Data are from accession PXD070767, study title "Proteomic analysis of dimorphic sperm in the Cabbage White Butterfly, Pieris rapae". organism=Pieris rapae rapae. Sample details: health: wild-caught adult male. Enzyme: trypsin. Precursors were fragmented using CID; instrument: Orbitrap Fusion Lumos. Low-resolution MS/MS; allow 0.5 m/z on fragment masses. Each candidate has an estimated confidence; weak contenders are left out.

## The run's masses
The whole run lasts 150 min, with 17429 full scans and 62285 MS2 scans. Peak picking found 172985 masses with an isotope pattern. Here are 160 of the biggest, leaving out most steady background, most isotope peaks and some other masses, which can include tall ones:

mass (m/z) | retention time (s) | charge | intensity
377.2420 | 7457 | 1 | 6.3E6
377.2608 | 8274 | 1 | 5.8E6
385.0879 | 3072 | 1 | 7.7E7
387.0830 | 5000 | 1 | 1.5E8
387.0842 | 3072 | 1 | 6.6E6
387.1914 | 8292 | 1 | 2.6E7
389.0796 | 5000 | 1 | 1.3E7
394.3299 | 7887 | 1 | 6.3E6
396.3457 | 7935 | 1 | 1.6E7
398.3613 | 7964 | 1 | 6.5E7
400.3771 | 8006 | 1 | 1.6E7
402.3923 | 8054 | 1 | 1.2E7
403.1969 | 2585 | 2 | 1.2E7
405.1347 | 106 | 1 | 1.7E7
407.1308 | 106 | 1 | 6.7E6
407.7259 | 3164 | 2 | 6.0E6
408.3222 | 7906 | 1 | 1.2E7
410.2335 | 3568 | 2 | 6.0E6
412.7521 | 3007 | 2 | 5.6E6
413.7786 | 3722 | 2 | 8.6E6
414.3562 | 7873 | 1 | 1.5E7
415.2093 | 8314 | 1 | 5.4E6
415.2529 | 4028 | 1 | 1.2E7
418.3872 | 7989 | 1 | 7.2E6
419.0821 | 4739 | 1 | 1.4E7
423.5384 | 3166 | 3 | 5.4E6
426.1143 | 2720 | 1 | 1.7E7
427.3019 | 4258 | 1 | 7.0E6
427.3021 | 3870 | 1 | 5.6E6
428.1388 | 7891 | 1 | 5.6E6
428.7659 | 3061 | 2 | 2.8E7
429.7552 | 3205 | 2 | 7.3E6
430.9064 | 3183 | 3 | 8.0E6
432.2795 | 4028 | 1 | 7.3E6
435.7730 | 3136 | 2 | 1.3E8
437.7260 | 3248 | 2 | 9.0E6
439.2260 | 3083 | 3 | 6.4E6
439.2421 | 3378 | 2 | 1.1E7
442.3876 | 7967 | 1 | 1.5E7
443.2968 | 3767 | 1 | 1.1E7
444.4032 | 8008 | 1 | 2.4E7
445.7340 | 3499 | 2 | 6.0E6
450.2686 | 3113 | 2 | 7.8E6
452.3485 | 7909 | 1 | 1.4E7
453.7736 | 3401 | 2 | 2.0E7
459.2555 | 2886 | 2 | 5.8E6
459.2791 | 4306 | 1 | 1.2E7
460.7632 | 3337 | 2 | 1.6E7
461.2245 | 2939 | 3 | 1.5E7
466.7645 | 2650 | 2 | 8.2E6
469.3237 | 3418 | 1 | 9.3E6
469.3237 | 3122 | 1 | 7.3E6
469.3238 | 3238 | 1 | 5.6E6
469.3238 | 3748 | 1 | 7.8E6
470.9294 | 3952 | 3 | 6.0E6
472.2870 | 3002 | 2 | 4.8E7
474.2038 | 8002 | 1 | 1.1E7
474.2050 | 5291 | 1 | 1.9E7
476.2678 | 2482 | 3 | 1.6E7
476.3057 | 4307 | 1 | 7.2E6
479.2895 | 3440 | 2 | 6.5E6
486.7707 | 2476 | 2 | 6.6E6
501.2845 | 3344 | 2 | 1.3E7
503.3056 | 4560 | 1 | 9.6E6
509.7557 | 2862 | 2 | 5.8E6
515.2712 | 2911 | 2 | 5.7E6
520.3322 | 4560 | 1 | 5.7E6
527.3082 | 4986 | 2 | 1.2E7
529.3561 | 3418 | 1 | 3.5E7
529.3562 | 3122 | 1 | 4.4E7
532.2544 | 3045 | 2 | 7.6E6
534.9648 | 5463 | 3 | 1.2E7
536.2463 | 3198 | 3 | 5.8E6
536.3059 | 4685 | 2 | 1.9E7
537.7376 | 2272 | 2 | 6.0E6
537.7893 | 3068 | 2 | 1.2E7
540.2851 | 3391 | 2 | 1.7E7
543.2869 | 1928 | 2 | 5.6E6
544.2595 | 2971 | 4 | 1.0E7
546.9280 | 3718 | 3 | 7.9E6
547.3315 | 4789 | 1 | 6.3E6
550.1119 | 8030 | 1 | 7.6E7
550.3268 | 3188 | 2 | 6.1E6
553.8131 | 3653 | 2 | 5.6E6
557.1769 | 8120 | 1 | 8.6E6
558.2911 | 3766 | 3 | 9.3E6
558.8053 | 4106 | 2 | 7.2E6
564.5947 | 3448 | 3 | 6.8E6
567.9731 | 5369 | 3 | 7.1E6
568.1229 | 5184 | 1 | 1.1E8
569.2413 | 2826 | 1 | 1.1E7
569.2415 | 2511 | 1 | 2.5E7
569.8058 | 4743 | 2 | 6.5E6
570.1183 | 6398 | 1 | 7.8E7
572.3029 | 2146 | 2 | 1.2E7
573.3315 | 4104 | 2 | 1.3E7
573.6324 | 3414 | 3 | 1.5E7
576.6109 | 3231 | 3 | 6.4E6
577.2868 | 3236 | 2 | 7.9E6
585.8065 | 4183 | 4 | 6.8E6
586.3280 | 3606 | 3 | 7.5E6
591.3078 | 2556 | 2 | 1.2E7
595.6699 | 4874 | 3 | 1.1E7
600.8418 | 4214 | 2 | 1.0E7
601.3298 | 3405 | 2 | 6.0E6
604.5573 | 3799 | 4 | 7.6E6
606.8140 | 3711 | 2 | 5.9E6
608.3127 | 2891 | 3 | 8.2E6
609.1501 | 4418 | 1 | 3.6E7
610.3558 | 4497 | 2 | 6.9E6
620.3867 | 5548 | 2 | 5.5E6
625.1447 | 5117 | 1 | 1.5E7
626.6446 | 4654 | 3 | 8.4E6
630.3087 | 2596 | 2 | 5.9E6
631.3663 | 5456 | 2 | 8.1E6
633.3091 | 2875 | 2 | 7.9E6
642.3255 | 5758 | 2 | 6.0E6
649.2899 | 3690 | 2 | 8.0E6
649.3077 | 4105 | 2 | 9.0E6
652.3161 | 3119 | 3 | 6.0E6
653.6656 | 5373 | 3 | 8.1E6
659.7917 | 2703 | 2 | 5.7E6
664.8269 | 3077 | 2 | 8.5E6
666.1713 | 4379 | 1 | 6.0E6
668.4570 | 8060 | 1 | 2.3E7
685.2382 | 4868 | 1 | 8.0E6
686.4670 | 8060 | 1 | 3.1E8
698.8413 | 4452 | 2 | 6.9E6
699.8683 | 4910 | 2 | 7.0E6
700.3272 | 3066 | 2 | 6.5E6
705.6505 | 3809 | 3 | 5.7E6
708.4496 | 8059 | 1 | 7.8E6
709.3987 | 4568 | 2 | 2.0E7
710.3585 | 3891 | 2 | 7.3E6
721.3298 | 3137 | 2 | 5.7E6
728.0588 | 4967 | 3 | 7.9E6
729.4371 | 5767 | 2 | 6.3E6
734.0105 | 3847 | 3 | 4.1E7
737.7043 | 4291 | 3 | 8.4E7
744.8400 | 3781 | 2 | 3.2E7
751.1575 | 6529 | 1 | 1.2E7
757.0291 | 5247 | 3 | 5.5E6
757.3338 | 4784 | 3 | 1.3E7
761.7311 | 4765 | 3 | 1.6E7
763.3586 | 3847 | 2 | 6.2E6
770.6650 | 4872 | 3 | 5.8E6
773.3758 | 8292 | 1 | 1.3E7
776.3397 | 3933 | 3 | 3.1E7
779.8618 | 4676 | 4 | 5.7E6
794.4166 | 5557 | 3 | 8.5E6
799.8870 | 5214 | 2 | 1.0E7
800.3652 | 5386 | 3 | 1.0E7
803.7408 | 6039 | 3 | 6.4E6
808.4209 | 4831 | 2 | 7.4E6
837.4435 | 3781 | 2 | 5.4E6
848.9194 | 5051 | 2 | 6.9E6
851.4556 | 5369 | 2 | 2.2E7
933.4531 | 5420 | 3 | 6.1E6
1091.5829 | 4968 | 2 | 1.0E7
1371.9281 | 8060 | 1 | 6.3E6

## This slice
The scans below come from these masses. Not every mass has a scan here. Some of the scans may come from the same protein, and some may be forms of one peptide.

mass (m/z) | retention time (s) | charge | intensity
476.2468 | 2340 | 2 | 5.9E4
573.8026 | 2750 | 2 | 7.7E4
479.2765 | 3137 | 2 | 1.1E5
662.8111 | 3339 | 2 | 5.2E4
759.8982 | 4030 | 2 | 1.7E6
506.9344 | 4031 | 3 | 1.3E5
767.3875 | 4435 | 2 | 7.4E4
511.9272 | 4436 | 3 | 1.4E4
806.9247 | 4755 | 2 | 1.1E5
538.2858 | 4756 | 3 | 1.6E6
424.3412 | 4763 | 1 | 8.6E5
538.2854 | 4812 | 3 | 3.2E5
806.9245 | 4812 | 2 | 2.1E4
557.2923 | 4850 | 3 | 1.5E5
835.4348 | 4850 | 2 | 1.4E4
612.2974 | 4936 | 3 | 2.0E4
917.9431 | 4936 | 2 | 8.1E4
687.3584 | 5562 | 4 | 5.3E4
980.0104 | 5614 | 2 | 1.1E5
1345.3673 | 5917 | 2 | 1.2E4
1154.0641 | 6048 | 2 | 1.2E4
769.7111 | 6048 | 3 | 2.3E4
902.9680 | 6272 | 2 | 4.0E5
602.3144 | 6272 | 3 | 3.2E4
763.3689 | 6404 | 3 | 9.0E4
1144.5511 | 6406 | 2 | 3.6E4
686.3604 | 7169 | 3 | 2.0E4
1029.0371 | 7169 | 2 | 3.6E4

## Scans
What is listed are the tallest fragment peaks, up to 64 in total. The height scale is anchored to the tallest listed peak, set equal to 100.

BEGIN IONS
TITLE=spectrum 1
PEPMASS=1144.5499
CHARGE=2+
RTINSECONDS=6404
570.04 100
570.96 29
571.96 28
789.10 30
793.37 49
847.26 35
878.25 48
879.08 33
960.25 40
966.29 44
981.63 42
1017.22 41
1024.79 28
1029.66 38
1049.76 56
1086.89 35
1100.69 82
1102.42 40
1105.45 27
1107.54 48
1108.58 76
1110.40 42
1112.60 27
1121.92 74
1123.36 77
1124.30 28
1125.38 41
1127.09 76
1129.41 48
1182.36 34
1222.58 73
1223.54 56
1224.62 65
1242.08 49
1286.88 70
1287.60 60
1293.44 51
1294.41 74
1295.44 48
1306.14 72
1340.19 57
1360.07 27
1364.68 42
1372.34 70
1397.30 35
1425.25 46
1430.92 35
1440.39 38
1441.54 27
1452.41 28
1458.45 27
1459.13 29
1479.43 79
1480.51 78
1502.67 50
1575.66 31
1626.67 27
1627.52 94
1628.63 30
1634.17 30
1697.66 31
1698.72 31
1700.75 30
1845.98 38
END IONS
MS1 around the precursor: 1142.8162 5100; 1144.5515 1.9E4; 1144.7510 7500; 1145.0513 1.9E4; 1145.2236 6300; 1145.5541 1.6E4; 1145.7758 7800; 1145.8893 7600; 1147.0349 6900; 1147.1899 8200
Labelled peaks: 847.26 = y7, 960.25 = y8, 1107.54 = y9, 1222.58 = y10, 1293.44 = y11, 1364.68 = y12, 1479.43 = y13, 1626.67 = y14, 1697.66 = y15, 1223.54 = y10 iso1, 1480.51 = y13 iso1, 1698.72 = y15 iso1
Possible sequences:
1) LSNEFAFDAADFLETEVIEK | 90%
Source protein: Uncharacterized protein (PIBRA_LOCUS6750, A0A9P0TKH0, Pieris brassicae)

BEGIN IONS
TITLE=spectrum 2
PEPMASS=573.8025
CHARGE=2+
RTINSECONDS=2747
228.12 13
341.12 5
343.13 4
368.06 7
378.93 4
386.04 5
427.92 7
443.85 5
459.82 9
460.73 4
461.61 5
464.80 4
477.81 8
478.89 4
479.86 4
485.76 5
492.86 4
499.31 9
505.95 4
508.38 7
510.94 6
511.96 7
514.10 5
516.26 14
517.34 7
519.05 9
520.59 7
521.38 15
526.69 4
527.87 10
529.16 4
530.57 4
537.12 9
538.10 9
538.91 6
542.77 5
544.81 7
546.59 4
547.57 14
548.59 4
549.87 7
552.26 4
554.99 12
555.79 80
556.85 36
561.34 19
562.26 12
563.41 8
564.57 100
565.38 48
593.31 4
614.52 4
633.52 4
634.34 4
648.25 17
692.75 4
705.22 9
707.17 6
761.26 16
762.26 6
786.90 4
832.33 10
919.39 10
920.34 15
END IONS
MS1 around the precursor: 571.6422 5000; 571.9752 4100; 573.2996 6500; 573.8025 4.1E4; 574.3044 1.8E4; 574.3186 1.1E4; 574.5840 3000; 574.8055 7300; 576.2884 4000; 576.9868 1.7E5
Labelled peaks: 519.05 = y5, 648.25 = y6, 761.26 = y7, 832.33 = y8, 919.39 = y9, 386.04 = b4, 499.31 = b5, 368.06 = b4-H2O, 228.12 = b2 or y2-H2O, 564.57 = parent-H2O 2+, 762.26 = y7 iso1
Possible sequences:
1) LNSALESDAVK | 99%
Source protein: Serpin domain-containing protein (PIBRA_LOCUS3394, A0A9P0T8E6, Pieris brassicae)

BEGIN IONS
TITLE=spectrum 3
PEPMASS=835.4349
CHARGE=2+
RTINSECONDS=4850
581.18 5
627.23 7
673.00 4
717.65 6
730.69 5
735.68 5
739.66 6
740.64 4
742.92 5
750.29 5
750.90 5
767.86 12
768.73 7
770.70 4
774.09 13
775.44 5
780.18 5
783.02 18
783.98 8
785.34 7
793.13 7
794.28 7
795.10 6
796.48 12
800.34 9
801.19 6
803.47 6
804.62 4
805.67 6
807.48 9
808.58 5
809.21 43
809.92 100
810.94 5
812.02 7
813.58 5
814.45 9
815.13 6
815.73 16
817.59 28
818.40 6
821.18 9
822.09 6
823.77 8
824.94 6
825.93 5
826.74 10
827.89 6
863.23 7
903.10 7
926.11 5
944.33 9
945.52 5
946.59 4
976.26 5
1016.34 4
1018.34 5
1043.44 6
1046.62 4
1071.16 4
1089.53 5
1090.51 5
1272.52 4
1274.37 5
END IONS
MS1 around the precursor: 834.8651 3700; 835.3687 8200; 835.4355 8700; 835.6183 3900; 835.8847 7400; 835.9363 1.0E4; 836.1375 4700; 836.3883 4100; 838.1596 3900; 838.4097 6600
Labelled peaks: 581.18 = y5, 807.48 = y7, 944.33 = y8, 1043.44 = y9, 1272.52 = y11, 627.23 = b5, 863.23 = b7, 1089.53 = b9, 808.58 = y7 iso1, 945.52 = y8 iso1
Possible sequences:
1) (cam)-INLNDVHLLGSFDR | 35%
2) something unlisted | 65%
Source protein: Uncharacterized protein (PMACD_LOCUS13972, A0A821WW90, Pieris macdunnoughi), if the peptide is right

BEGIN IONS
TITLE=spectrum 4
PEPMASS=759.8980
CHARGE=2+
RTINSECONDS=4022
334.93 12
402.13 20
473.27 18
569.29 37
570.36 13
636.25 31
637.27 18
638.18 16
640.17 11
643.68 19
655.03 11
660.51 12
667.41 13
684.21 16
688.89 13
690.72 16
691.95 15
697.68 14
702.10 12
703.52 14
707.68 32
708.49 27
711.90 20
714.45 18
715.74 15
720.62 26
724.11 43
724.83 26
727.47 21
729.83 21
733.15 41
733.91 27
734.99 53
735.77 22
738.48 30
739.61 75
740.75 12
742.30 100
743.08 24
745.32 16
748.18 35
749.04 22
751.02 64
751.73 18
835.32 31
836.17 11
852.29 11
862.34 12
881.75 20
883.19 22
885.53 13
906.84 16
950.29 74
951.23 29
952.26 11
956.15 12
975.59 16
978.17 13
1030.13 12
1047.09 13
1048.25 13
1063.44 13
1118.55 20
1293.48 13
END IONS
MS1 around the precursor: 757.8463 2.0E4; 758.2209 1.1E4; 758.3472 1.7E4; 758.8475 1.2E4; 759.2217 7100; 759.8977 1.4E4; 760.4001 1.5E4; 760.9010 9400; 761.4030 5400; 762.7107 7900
Labelled peaks: 402.13 = y3, 473.27 = y4, 636.25 = y5, 835.32 = y7, 950.29 = y8, 1063.44 = y9, 703.52 = y12 2+, 569.29 = b5, 684.21 = b6, 883.19 = b8, 751.02 = parent-H2O 2+, 570.36 = b5 iso1, 836.17 = y7 iso1, 951.23 = y8 iso1
Possible sequences:
1) ILDNLDAQYAQVR | 99%
Source protein: Uncharacterized protein (PMACD_LOCUS13972, A0A821WW90, Pieris macdunnoughi)

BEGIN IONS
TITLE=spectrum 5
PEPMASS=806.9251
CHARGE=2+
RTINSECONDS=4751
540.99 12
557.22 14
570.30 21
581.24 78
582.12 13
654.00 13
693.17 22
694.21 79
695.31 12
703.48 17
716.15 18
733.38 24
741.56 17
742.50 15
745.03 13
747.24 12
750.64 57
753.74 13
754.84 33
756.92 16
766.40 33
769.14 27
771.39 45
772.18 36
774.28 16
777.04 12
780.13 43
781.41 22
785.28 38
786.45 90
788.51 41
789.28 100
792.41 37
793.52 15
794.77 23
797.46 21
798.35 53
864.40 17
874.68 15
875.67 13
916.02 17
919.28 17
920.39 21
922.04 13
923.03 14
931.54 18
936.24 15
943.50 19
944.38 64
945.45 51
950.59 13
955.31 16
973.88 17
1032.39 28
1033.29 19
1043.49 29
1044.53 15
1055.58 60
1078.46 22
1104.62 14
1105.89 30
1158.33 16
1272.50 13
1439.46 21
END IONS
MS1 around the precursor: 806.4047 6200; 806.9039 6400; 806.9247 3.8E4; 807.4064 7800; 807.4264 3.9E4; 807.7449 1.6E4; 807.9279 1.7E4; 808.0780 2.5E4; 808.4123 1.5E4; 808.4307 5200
Labelled peaks: 581.24 = y5, 694.21 = y6, 944.38 = y8, 1043.49 = y9, 1272.50 = y11, 750.64 = y13 2+, 570.30 = b5, 919.28 = b8, 1032.39 = b9, 789.28 = b7-NH3 or y7-H2O, 582.12 = y5 iso1, 695.31 = y6 iso1, 1033.29 = b9 iso1, 1044.53 = y9 iso1
Possible sequences:
1) INLNDVHLLGSFDR | 99%
Source protein: Uncharacterized protein (PMACD_LOCUS13972, A0A821WW90, Pieris macdunnoughi)

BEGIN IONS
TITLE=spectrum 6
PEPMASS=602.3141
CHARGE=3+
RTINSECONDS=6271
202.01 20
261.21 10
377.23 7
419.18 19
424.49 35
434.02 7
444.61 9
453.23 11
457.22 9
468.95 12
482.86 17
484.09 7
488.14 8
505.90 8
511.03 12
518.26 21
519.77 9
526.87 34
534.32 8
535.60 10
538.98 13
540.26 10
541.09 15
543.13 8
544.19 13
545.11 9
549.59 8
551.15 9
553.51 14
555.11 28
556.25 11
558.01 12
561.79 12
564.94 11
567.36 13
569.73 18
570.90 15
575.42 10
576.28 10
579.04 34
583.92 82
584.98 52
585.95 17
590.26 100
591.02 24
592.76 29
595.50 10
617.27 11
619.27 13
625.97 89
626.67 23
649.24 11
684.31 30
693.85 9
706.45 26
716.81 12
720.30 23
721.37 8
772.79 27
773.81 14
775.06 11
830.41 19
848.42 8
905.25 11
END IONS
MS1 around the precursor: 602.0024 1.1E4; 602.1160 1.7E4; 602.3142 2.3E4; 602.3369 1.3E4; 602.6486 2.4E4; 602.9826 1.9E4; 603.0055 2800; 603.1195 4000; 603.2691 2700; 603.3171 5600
Labelled peaks: 649.24 = y5, 720.30 = y6, 848.42 = y7, 424.49 = y7 2+, 905.25 = y8, 453.23 = y8 2+, 526.87 = y9 2+, 625.97 = y11 2+, 772.79 = y13 2+, 261.21 = b2, 555.11 = b4, 377.23 = b6 2+, 543.13 = b9 2+, 579.04 = b10 2+, 716.81 = b12 2+, 534.32 = b9-H2O 2+, 556.25 = b4 iso1, 721.37 = y6 iso1
Possible sequences:
1) LFYMPTFGQAEFLLK | 99%
Source protein: Uncharacterized protein (PMACD_LOCUS13972, A0A821WW90, Pieris macdunnoughi)

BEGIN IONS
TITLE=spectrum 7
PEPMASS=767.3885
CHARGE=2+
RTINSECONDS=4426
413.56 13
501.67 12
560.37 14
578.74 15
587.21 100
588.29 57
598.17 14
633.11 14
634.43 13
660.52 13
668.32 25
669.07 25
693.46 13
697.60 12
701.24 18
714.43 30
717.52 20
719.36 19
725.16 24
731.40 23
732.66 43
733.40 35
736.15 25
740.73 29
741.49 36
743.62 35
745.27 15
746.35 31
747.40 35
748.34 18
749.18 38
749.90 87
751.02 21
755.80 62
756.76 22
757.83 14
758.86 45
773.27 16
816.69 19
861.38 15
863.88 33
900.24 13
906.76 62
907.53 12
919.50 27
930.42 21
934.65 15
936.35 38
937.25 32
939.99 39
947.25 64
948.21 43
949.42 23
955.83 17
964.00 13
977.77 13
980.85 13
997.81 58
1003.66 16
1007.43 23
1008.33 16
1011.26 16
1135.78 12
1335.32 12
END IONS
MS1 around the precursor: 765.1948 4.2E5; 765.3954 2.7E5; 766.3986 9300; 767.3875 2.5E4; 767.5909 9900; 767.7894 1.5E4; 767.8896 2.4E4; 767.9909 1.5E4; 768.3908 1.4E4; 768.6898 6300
Labelled peaks: 587.21 = y5, 773.27 = y6, 936.35 = y7, 1007.43 = y8, 1335.32 = y11, 668.32 = y11 2+, 598.17 = b6, 947.25 = b8, 930.42 = b8-NH3, 948.21 = b8 iso1, 1008.33 = y8 iso1
Possible sequences:
1) VVEAQAYWPDSLR | 99%
Source protein: Nucleoside diphosphate kinase-like domain-containing protein (PIBRA_LOCUS6121, A0A9P0X9C5, Pieris brassicae)

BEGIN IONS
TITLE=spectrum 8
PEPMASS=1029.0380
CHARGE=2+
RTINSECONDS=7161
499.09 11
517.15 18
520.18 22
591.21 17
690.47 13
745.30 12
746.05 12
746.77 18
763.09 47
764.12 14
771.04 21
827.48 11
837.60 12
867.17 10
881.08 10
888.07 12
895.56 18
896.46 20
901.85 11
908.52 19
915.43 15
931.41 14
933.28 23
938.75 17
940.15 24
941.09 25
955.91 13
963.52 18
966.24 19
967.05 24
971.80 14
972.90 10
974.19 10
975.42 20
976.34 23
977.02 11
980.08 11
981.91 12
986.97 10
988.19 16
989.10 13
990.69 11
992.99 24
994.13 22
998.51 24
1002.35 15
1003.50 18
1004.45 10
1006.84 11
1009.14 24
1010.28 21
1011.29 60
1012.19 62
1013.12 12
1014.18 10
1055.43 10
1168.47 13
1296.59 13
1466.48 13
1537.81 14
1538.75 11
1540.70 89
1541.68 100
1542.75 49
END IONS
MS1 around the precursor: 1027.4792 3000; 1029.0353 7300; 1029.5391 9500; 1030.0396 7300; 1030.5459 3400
Labelled peaks: 520.18 = y4, 591.21 = y5, 690.47 = y6, 837.60 = y7, 908.52 = y8, 1055.43 = y9, 1168.47 = y10, 1296.59 = y11, 1540.70 = y13, 771.04 = y13 2+, 827.48 = y14 2+, 517.15 = b6, 1002.35 = b10, 1466.48 = b14, 1537.81 = b15, 499.09 = b6-H2O, 1538.75 = b15 iso1, 1541.68 = y13 iso1
Possible sequences:
1) GSSDGLPFQLFAFVAPYIK | 99%
Source protein: Uncharacterized protein (PIBRA_LOCUS6750, A0A9P0TKH0, Pieris brassicae)

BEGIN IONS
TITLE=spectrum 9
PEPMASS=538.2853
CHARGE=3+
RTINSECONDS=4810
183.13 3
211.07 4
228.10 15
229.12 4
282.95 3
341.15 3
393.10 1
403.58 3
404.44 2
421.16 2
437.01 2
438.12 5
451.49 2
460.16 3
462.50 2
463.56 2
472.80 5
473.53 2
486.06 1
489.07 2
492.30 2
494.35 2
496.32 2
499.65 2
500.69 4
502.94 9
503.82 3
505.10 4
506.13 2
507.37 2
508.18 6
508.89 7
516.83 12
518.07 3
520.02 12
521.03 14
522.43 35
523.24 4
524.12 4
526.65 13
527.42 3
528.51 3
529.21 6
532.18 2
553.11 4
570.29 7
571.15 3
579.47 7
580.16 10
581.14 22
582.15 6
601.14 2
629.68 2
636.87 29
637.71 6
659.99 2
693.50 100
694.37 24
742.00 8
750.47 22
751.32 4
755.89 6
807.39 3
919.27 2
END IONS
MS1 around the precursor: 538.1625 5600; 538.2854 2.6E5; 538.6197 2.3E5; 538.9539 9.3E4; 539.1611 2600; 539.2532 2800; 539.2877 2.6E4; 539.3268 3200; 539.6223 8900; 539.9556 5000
Same neutral mass as scan 5, at another charge. Shared peaks include scan 5's b5, y5 and y13 2+.
Labelled peaks: 581.14 = y5, 807.39 = y7, 472.80 = y8 2+, 522.43 = y9 2+, 636.87 = y11 2+, 693.50 = y12 2+, 750.47 = y13 2+, 228.10 = b2, 341.15 = b3, 570.29 = b5, 460.16 = b8 2+, 516.83 = b9 2+, 211.07 = b2-NH3, 580.16 = y10 2+ or b11-H2O 2+, 571.15 = b5 iso1, 582.15 = y5 iso1
Possible sequences:
1) INLNDVHLLGSFDR | 99%
Source protein: Uncharacterized protein (PMACD_LOCUS13972, A0A821WW90, Pieris macdunnoughi)

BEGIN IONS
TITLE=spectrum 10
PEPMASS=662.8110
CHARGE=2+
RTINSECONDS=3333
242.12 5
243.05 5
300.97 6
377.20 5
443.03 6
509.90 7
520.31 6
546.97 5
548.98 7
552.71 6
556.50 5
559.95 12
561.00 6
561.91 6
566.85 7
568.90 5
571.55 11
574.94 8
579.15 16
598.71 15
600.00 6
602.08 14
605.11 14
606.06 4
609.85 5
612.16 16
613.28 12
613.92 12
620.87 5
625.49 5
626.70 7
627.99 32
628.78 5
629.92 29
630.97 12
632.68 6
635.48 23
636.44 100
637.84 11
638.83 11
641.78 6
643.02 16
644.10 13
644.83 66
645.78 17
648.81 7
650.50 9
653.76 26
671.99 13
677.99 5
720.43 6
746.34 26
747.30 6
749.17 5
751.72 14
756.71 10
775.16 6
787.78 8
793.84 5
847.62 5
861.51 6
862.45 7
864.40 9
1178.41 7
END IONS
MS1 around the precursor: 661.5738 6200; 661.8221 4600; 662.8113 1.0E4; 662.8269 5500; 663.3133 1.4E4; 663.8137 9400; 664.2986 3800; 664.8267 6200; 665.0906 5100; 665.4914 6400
Labelled peaks: 746.34 = y6, 861.51 = y7, 579.15 = b5, 1178.41 = b10, 242.12 = y2-H2O, 653.76 = parent-H2O 2+, 747.30 = y6 iso1
Possible sequences:
1) YGDQDPNFQIK | 90%
Source protein: a variant or close relative of Uncharacterized protein (PIBRA_LOCUS6750, A0A9P0TKH0, Pieris brassicae)

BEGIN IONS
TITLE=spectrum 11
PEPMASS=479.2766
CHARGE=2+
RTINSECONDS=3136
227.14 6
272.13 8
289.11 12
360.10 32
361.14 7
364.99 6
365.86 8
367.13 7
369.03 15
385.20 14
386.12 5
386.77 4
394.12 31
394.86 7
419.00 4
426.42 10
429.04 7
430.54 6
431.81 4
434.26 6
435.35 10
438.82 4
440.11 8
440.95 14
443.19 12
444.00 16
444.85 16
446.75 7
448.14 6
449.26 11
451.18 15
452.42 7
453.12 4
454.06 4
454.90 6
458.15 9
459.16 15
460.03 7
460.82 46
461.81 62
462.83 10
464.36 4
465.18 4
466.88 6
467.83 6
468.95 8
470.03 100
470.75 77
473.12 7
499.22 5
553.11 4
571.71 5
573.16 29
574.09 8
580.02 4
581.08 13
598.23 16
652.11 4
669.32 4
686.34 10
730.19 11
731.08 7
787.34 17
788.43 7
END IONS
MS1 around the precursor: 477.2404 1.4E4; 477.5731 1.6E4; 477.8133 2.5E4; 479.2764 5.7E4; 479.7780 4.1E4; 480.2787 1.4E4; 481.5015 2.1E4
Labelled peaks: 289.11 = y2, 360.10 = y3, 459.16 = y4, 573.16 = y5, 686.34 = y6, 787.34 = y7, 394.12 = y7 2+, 385.20 = b4, 499.22 = b5, 598.23 = b6, 367.13 = b4-H2O, 470.03 = parent-H2O 2+, 361.14 = y3 iso1, 386.12 = b4 iso1, 574.09 = y5 iso1, 788.43 = y7 iso1
Possible sequences:
1) GITLNVANR | 99%
Source protein: Serpin domain-containing protein (PIBRA_LOCUS3394, A0A9P0T8E6, Pieris brassicae)

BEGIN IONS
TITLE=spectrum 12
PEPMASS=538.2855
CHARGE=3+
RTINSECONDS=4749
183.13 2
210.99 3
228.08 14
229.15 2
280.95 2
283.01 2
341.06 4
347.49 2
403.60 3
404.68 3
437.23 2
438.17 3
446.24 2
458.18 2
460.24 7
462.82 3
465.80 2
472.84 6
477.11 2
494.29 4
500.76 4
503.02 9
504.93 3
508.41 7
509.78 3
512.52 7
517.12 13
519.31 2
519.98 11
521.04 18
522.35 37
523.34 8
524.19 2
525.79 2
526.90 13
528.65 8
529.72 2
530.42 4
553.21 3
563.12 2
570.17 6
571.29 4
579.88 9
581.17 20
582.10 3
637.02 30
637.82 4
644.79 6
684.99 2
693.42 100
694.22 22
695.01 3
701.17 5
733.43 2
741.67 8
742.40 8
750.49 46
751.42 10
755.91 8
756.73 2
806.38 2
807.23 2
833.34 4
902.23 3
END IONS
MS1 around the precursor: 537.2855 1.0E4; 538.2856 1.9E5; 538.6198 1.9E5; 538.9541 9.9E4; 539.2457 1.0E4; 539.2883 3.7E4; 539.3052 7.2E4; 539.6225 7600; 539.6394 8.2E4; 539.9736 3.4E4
The same precursor as scan 9. Recurring here: that scan's b8 2+, b9 2+, y5, y8 2+, y9 2+, y11 2+, y12 2+ and y13 2+.
Labelled peaks: 581.17 = y5, 472.84 = y8 2+, 522.35 = y9 2+, 637.02 = y11 2+, 693.42 = y12 2+, 750.49 = y13 2+, 228.08 = b2, 341.06 = b3, 570.17 = b5, 806.38 = b7, 403.60 = b7 2+, 460.24 = b8 2+, 517.12 = b9 2+, 210.99 = b2-NH3, 438.17 = b4-NH3, 553.21 = b5-NH3, 579.88 = y10 2+ or b11-H2O 2+, 582.10 = y5 iso1
Possible sequences:
1) INLNDVHLLGSFDR | 99%
Source protein: Uncharacterized protein (PMACD_LOCUS13972, A0A821WW90, Pieris macdunnoughi)

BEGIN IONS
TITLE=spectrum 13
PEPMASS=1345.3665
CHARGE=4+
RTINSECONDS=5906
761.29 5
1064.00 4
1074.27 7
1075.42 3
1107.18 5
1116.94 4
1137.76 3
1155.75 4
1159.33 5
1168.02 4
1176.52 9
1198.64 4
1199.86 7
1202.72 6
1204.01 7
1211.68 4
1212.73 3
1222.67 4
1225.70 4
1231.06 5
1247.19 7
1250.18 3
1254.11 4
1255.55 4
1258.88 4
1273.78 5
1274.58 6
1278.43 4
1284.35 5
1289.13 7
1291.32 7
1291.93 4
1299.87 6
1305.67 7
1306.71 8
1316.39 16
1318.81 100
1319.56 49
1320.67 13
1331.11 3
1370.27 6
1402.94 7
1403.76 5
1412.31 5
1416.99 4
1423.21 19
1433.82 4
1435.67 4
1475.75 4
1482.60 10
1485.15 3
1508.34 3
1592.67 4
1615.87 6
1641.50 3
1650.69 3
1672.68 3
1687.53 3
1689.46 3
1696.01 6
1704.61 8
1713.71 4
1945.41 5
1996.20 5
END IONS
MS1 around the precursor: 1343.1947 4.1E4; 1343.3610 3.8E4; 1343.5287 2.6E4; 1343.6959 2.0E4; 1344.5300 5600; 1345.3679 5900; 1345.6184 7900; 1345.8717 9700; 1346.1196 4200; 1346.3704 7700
Labelled peaks: no assignments
Possible sequences: unassigned

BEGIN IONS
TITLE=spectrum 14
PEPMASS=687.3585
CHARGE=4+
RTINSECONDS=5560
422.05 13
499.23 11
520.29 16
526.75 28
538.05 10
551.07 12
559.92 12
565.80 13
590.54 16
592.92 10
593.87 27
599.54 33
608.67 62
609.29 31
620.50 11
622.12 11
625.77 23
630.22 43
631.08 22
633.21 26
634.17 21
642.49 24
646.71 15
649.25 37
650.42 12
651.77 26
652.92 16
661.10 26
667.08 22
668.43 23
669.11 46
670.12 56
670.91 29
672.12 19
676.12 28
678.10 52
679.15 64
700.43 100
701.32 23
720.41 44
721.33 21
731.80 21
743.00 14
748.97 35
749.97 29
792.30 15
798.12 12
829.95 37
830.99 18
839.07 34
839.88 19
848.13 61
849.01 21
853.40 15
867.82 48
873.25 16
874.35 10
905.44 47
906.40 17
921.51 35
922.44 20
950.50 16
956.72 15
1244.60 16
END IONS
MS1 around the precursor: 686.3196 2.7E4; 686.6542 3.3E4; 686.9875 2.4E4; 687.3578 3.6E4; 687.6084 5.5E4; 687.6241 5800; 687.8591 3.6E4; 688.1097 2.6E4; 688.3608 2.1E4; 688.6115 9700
Relative to scan 6, the neutral mass is about 941.48 Da heavier. Shared peaks include that scan's y5, y6, y8, y9 2+ and y11 2+. Shifted by that mass, divided by the ion's charge: that scan's b6 2+ to 848.13 (b15 2+ here).
Labelled peaks: 520.29 = y4, 649.25 = y5, 720.41 = y6, 905.44 = y8, 526.75 = y9 2+, 625.77 = y11 2+, 630.22 = b6, 748.97 = b13 2+, 848.13 = b15 2+, 565.80 = b15 3+, 921.51 = b16 2+, 829.95 = b22 3+, 839.07 = b15-H2O 2+, 631.08 = b6 iso1, 650.42 = y5 iso1, 721.33 = y6 iso1, 906.40 = y8 iso1
Possible sequences:
1) AVTDKDPSKLFYMPTFGQAEFLLK | 90%
Source protein: Uncharacterized protein (PMACD_LOCUS13972, A0A821WW90, Pieris macdunnoughi)

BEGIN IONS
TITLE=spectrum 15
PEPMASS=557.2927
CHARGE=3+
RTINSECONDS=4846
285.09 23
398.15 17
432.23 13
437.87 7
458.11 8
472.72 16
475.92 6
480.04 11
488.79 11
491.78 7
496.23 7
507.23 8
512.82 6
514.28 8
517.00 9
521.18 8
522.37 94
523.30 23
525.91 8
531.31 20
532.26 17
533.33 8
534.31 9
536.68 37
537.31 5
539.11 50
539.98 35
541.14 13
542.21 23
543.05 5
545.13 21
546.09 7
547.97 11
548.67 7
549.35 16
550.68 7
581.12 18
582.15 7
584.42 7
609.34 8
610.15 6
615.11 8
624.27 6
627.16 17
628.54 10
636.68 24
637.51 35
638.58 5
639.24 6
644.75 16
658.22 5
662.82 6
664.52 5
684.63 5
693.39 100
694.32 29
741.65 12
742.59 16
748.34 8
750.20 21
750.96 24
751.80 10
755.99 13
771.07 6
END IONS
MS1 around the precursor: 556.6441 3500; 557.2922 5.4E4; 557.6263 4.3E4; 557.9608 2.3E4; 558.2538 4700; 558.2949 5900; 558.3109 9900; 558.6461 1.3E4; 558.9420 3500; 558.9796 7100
Relative to scan 5, this peptide measures about 57.02 Da heavier. The peaks in common include that scan's y5 and y6. Moved by the same mass: scan 5's b5 to 627.16.
Labelled peaks: 581.12 = y5, 694.32 = y6, 472.72 = y8 2+, 522.37 = y9 2+, 636.68 = y11 2+, 693.39 = y12 2+, 285.09 = b2, 398.15 = b3, 627.16 = b5, 432.23 = b7 2+, 488.79 = b8 2+, 748.34 = b13 2+, 536.68 = b9-H2O 2+ or b9-NH3 2+, 582.15 = y5 iso1
Possible sequences:
1) (cam)-INLNDVHLLGSFDR | 85%
2) something unlisted | 15%
Source protein: Uncharacterized protein (PMACD_LOCUS13972, A0A821WW90, Pieris macdunnoughi)

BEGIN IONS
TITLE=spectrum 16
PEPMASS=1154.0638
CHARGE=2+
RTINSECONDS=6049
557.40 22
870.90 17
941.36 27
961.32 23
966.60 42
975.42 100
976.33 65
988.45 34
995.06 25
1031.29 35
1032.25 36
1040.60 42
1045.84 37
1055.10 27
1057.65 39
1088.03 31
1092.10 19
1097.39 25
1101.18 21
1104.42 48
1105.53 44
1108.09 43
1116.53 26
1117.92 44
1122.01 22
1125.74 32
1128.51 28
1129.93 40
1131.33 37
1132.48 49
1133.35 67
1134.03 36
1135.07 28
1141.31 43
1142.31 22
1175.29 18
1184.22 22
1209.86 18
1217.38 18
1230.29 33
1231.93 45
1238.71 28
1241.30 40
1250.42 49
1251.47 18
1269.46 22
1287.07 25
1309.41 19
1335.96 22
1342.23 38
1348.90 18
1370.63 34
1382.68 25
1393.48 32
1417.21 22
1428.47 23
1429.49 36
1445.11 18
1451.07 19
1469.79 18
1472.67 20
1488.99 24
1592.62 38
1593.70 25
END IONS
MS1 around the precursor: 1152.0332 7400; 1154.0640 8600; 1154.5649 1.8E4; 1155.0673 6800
Labelled peaks: 557.40 = y5, 961.32 = y9, 1250.42 = y11, 1592.62 = y14, 975.42 = y17 2+, 1032.25 = y18 2+, 1097.39 = y19 2+, 1057.65 = b9, 1217.38 = b10, 1251.47 = y11 iso1, 1593.70 = y14 iso1
Possible sequences:
1) LMLPLFDNIC(cam)EDSSDPTIVK | 90%
Source protein: a variant or close relative of Uncharacterized protein (PIBRA_LOCUS6750, A0A9P0TKH0, Pieris brassicae)

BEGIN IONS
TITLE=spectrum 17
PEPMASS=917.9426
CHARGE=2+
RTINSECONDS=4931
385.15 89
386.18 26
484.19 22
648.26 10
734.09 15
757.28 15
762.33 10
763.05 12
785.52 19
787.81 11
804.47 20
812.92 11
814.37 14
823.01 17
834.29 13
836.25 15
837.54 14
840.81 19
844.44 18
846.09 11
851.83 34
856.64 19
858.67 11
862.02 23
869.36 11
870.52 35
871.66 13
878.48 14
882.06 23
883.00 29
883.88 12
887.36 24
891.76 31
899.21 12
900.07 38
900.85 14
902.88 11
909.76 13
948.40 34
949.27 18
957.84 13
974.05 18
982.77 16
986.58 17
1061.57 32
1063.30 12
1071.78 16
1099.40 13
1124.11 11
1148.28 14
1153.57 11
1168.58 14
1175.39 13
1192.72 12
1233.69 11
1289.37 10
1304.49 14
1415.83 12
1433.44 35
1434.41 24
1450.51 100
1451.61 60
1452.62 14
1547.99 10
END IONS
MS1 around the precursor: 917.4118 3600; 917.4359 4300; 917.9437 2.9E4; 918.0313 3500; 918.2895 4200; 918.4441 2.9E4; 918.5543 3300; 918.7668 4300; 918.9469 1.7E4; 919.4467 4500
Labelled peaks: 385.15 = y3, 484.19 = y4, 948.40 = y8, 1061.57 = y9, 1175.39 = y10, 887.36 = b8, 1450.51 = b13, 869.36 = b8-H2O, 757.28 = b7-NH3 or y13-H2O 2+, 386.18 = y3 iso1, 949.27 = y8 iso1, 1451.61 = b13 iso1
Possible sequences:
1) TSDEINNISDDFVPLR | 99%
Source protein: Uncharacterized protein (PIBRA_LOCUS6750, A0A9P0TKH0, Pieris brassicae)

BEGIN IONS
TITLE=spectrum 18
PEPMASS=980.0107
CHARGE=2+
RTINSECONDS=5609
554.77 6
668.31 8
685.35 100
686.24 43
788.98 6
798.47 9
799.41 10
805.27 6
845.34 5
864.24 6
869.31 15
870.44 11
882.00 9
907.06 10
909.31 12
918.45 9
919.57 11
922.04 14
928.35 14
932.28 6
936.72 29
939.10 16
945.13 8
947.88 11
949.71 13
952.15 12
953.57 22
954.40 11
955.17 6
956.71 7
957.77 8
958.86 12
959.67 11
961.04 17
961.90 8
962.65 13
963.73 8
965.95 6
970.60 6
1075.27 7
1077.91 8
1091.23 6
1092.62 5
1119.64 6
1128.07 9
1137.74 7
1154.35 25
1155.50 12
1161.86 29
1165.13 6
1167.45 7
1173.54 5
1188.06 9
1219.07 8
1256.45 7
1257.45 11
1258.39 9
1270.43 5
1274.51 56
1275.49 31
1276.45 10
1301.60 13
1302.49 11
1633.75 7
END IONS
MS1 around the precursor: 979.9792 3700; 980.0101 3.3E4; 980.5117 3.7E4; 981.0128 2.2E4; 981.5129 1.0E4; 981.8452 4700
Labelled peaks: 1154.35 = y11, 1301.60 = y12, 805.27 = b7, 961.04 = b9, 864.24 = y16-H2O 2+, 845.34 = b8-NH3, 961.90 = b9 iso1, 1155.50 = y11 iso1, 1302.49 = y12 iso1
Possible sequences:
1) NVIDSEFGVDALPLNSIR | 60%
2) something unlisted | 40%
Source protein: Uncharacterized protein (PIBRA_LOCUS6750, A0A9P0TKH0, Pieris brassicae), if the peptide is right

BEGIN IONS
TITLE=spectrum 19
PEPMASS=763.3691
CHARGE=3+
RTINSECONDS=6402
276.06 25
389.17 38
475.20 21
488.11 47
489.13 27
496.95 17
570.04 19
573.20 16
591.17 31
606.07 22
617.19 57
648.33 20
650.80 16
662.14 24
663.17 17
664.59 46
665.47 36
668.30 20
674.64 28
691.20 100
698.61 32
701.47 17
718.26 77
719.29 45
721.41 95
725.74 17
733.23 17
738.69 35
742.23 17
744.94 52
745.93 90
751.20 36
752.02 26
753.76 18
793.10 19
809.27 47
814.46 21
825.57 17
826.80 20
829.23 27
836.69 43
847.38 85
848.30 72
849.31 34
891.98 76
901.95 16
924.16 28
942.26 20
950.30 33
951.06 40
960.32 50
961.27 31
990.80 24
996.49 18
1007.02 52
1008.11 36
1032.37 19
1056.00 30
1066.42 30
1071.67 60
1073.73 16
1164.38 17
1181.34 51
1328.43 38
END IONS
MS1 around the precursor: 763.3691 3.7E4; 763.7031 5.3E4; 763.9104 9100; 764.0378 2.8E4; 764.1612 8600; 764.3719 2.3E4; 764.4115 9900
Labelled peaks: 276.06 = y2, 389.17 = y3, 488.11 = y4, 617.19 = y5, 718.26 = y6, 847.38 = y7, 960.32 = y8, 662.14 = b6, 809.27 = b7, 924.16 = b8, 1066.42 = b10, 1181.34 = b11, 1328.43 = b12, 664.59 = b12 2+, 721.41 = b13 2+, 836.69 = b15 2+, 950.30 = b17 2+, 1007.02 = b18 2+, 1071.67 = b19 2+, 829.23 = y7-H2O, 573.20 = b5-H2O, 1164.38 = b11-NH3, 891.98 = b16-H2O 2+, 591.17 = b5 or b11 2+, 719.29 = y6 iso1, 961.27 = y8 iso1
Possible sequences:
1) LSNEFAFDAADFLETEVIEK | 99%
Source protein: Uncharacterized protein (PIBRA_LOCUS6750, A0A9P0TKH0, Pieris brassicae)

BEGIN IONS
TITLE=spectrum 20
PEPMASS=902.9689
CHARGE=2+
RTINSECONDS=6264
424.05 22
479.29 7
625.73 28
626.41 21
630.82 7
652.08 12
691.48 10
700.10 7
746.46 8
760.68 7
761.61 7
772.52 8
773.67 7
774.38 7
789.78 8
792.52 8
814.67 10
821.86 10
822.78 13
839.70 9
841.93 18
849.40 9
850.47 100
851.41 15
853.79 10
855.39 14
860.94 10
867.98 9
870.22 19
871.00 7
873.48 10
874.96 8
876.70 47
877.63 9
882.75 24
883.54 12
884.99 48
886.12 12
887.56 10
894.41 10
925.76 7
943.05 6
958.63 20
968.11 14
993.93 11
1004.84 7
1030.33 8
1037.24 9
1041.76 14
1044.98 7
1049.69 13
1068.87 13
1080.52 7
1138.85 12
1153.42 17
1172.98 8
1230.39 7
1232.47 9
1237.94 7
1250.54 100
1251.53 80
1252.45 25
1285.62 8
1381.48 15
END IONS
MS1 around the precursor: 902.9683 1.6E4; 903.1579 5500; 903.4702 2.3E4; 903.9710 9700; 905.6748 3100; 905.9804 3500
Labelled peaks: 1153.42 = y10, 1250.54 = y11, 625.73 = y11 2+, 1381.48 = y12, 691.48 = y12 2+, 424.05 = b3, 652.08 = b5, 1285.62 = b11, 1232.47 = y11-H2O, 1251.53 = y11 iso1
Possible sequences:
1) LFYMPTFGQAEFLLK | 90%
Source protein: Uncharacterized protein (PMACD_LOCUS13972, A0A821WW90, Pieris macdunnoughi)

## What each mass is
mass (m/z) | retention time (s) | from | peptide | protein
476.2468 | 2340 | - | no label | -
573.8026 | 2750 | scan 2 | LNSALESDAVK | Serpin domain-containing protein (A0A9P0T8E6)
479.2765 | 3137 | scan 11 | GITLNVANR | Serpin domain-containing protein (A0A9P0T8E6)
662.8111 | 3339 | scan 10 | YGDQDPNFQIK | a variant or close relative of Uncharacterized protein (A0A9P0TKH0)
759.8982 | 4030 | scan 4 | ILDNLDAQYAQVR | Uncharacterized protein (A0A821WW90)
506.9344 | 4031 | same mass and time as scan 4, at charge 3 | ILDNLDAQYAQVR | Uncharacterized protein (A0A821WW90)
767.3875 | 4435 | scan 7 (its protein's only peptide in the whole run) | VVEAQAYWPDSLR | Nucleoside diphosphate kinase-like domain-containing protein (A0A9P0X9C5) (rests on one peptide)
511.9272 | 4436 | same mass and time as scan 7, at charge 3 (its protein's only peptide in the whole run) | VVEAQAYWPDSLR | Nucleoside diphosphate kinase-like domain-containing protein (A0A9P0X9C5) (rests on one peptide)
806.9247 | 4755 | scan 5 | INLNDVHLLGSFDR | Uncharacterized protein (A0A821WW90)
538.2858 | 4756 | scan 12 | INLNDVHLLGSFDR | Uncharacterized protein (A0A821WW90)
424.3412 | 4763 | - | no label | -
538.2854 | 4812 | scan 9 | INLNDVHLLGSFDR | Uncharacterized protein (A0A821WW90)
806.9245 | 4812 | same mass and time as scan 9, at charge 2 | INLNDVHLLGSFDR | Uncharacterized protein (A0A821WW90)
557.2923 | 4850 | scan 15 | (cam)-INLNDVHLLGSFDR | Uncharacterized protein (A0A821WW90)
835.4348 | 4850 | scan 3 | (cam)-INLNDVHLLGSFDR (only a guess) | Uncharacterized protein (A0A821WW90), if the peptide is right
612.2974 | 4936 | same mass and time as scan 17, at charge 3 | TSDEINNISDDFVPLR | Uncharacterized protein (A0A9P0TKH0)
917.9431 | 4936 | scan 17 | TSDEINNISDDFVPLR | Uncharacterized protein (A0A9P0TKH0)
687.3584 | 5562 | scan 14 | AVTDKDPSKLFYMPTFGQAEFLLK | Uncharacterized protein (A0A821WW90)
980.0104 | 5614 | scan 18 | NVIDSEFGVDALPLNSIR (uncertain) | Uncharacterized protein (A0A9P0TKH0), if the peptide is right
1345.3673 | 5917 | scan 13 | no label | -
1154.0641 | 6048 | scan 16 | LMLPLFDNIC(cam)EDSSDPTIVK | a variant or close relative of Uncharacterized protein (A0A9P0TKH0)
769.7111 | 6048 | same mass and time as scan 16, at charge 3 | LMLPLFDNIC(cam)EDSSDPTIVK | a variant or close relative of Uncharacterized protein (A0A9P0TKH0)
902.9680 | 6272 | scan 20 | LFYMPTFGQAEFLLK | Uncharacterized protein (A0A821WW90)
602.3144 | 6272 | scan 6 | LFYMPTFGQAEFLLK | Uncharacterized protein (A0A821WW90)
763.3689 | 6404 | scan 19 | LSNEFAFDAADFLETEVIEK | Uncharacterized protein (A0A9P0TKH0)
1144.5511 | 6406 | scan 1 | LSNEFAFDAADFLETEVIEK | Uncharacterized protein (A0A9P0TKH0)
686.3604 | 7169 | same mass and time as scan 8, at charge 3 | GSSDGLPFQLFAFVAPYIK | Uncharacterized protein (A0A9P0TKH0)
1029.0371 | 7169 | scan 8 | GSSDGLPFQLFAFVAPYIK | Uncharacterized protein (A0A9P0TKH0)

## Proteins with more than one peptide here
- Scans 1, 8, 10, 16, 17 and 19: 5 peptides of Uncharacterized protein (PIBRA_LOCUS6750, A0A9P0TKH0, Pieris brassicae) or of its close relatives. Scan 18 may belong here too.
- Scans 2 and 11: 2 peptides of Serpin domain-containing protein (PIBRA_LOCUS3394, A0A9P0T8E6, Pieris brassicae). These scans cover residues 101-109 and 119-129 of its 394 residues.
- Scans 4, 5, 6, 9, 12, 14, 15 and 20: 4 peptides of Uncharacterized protein (PMACD_LOCUS13972, A0A821WW90, Pieris macdunnoughi). These scans cover residues 73-85 and 176-213 of its 250 residues. Scan 3 may belong here too.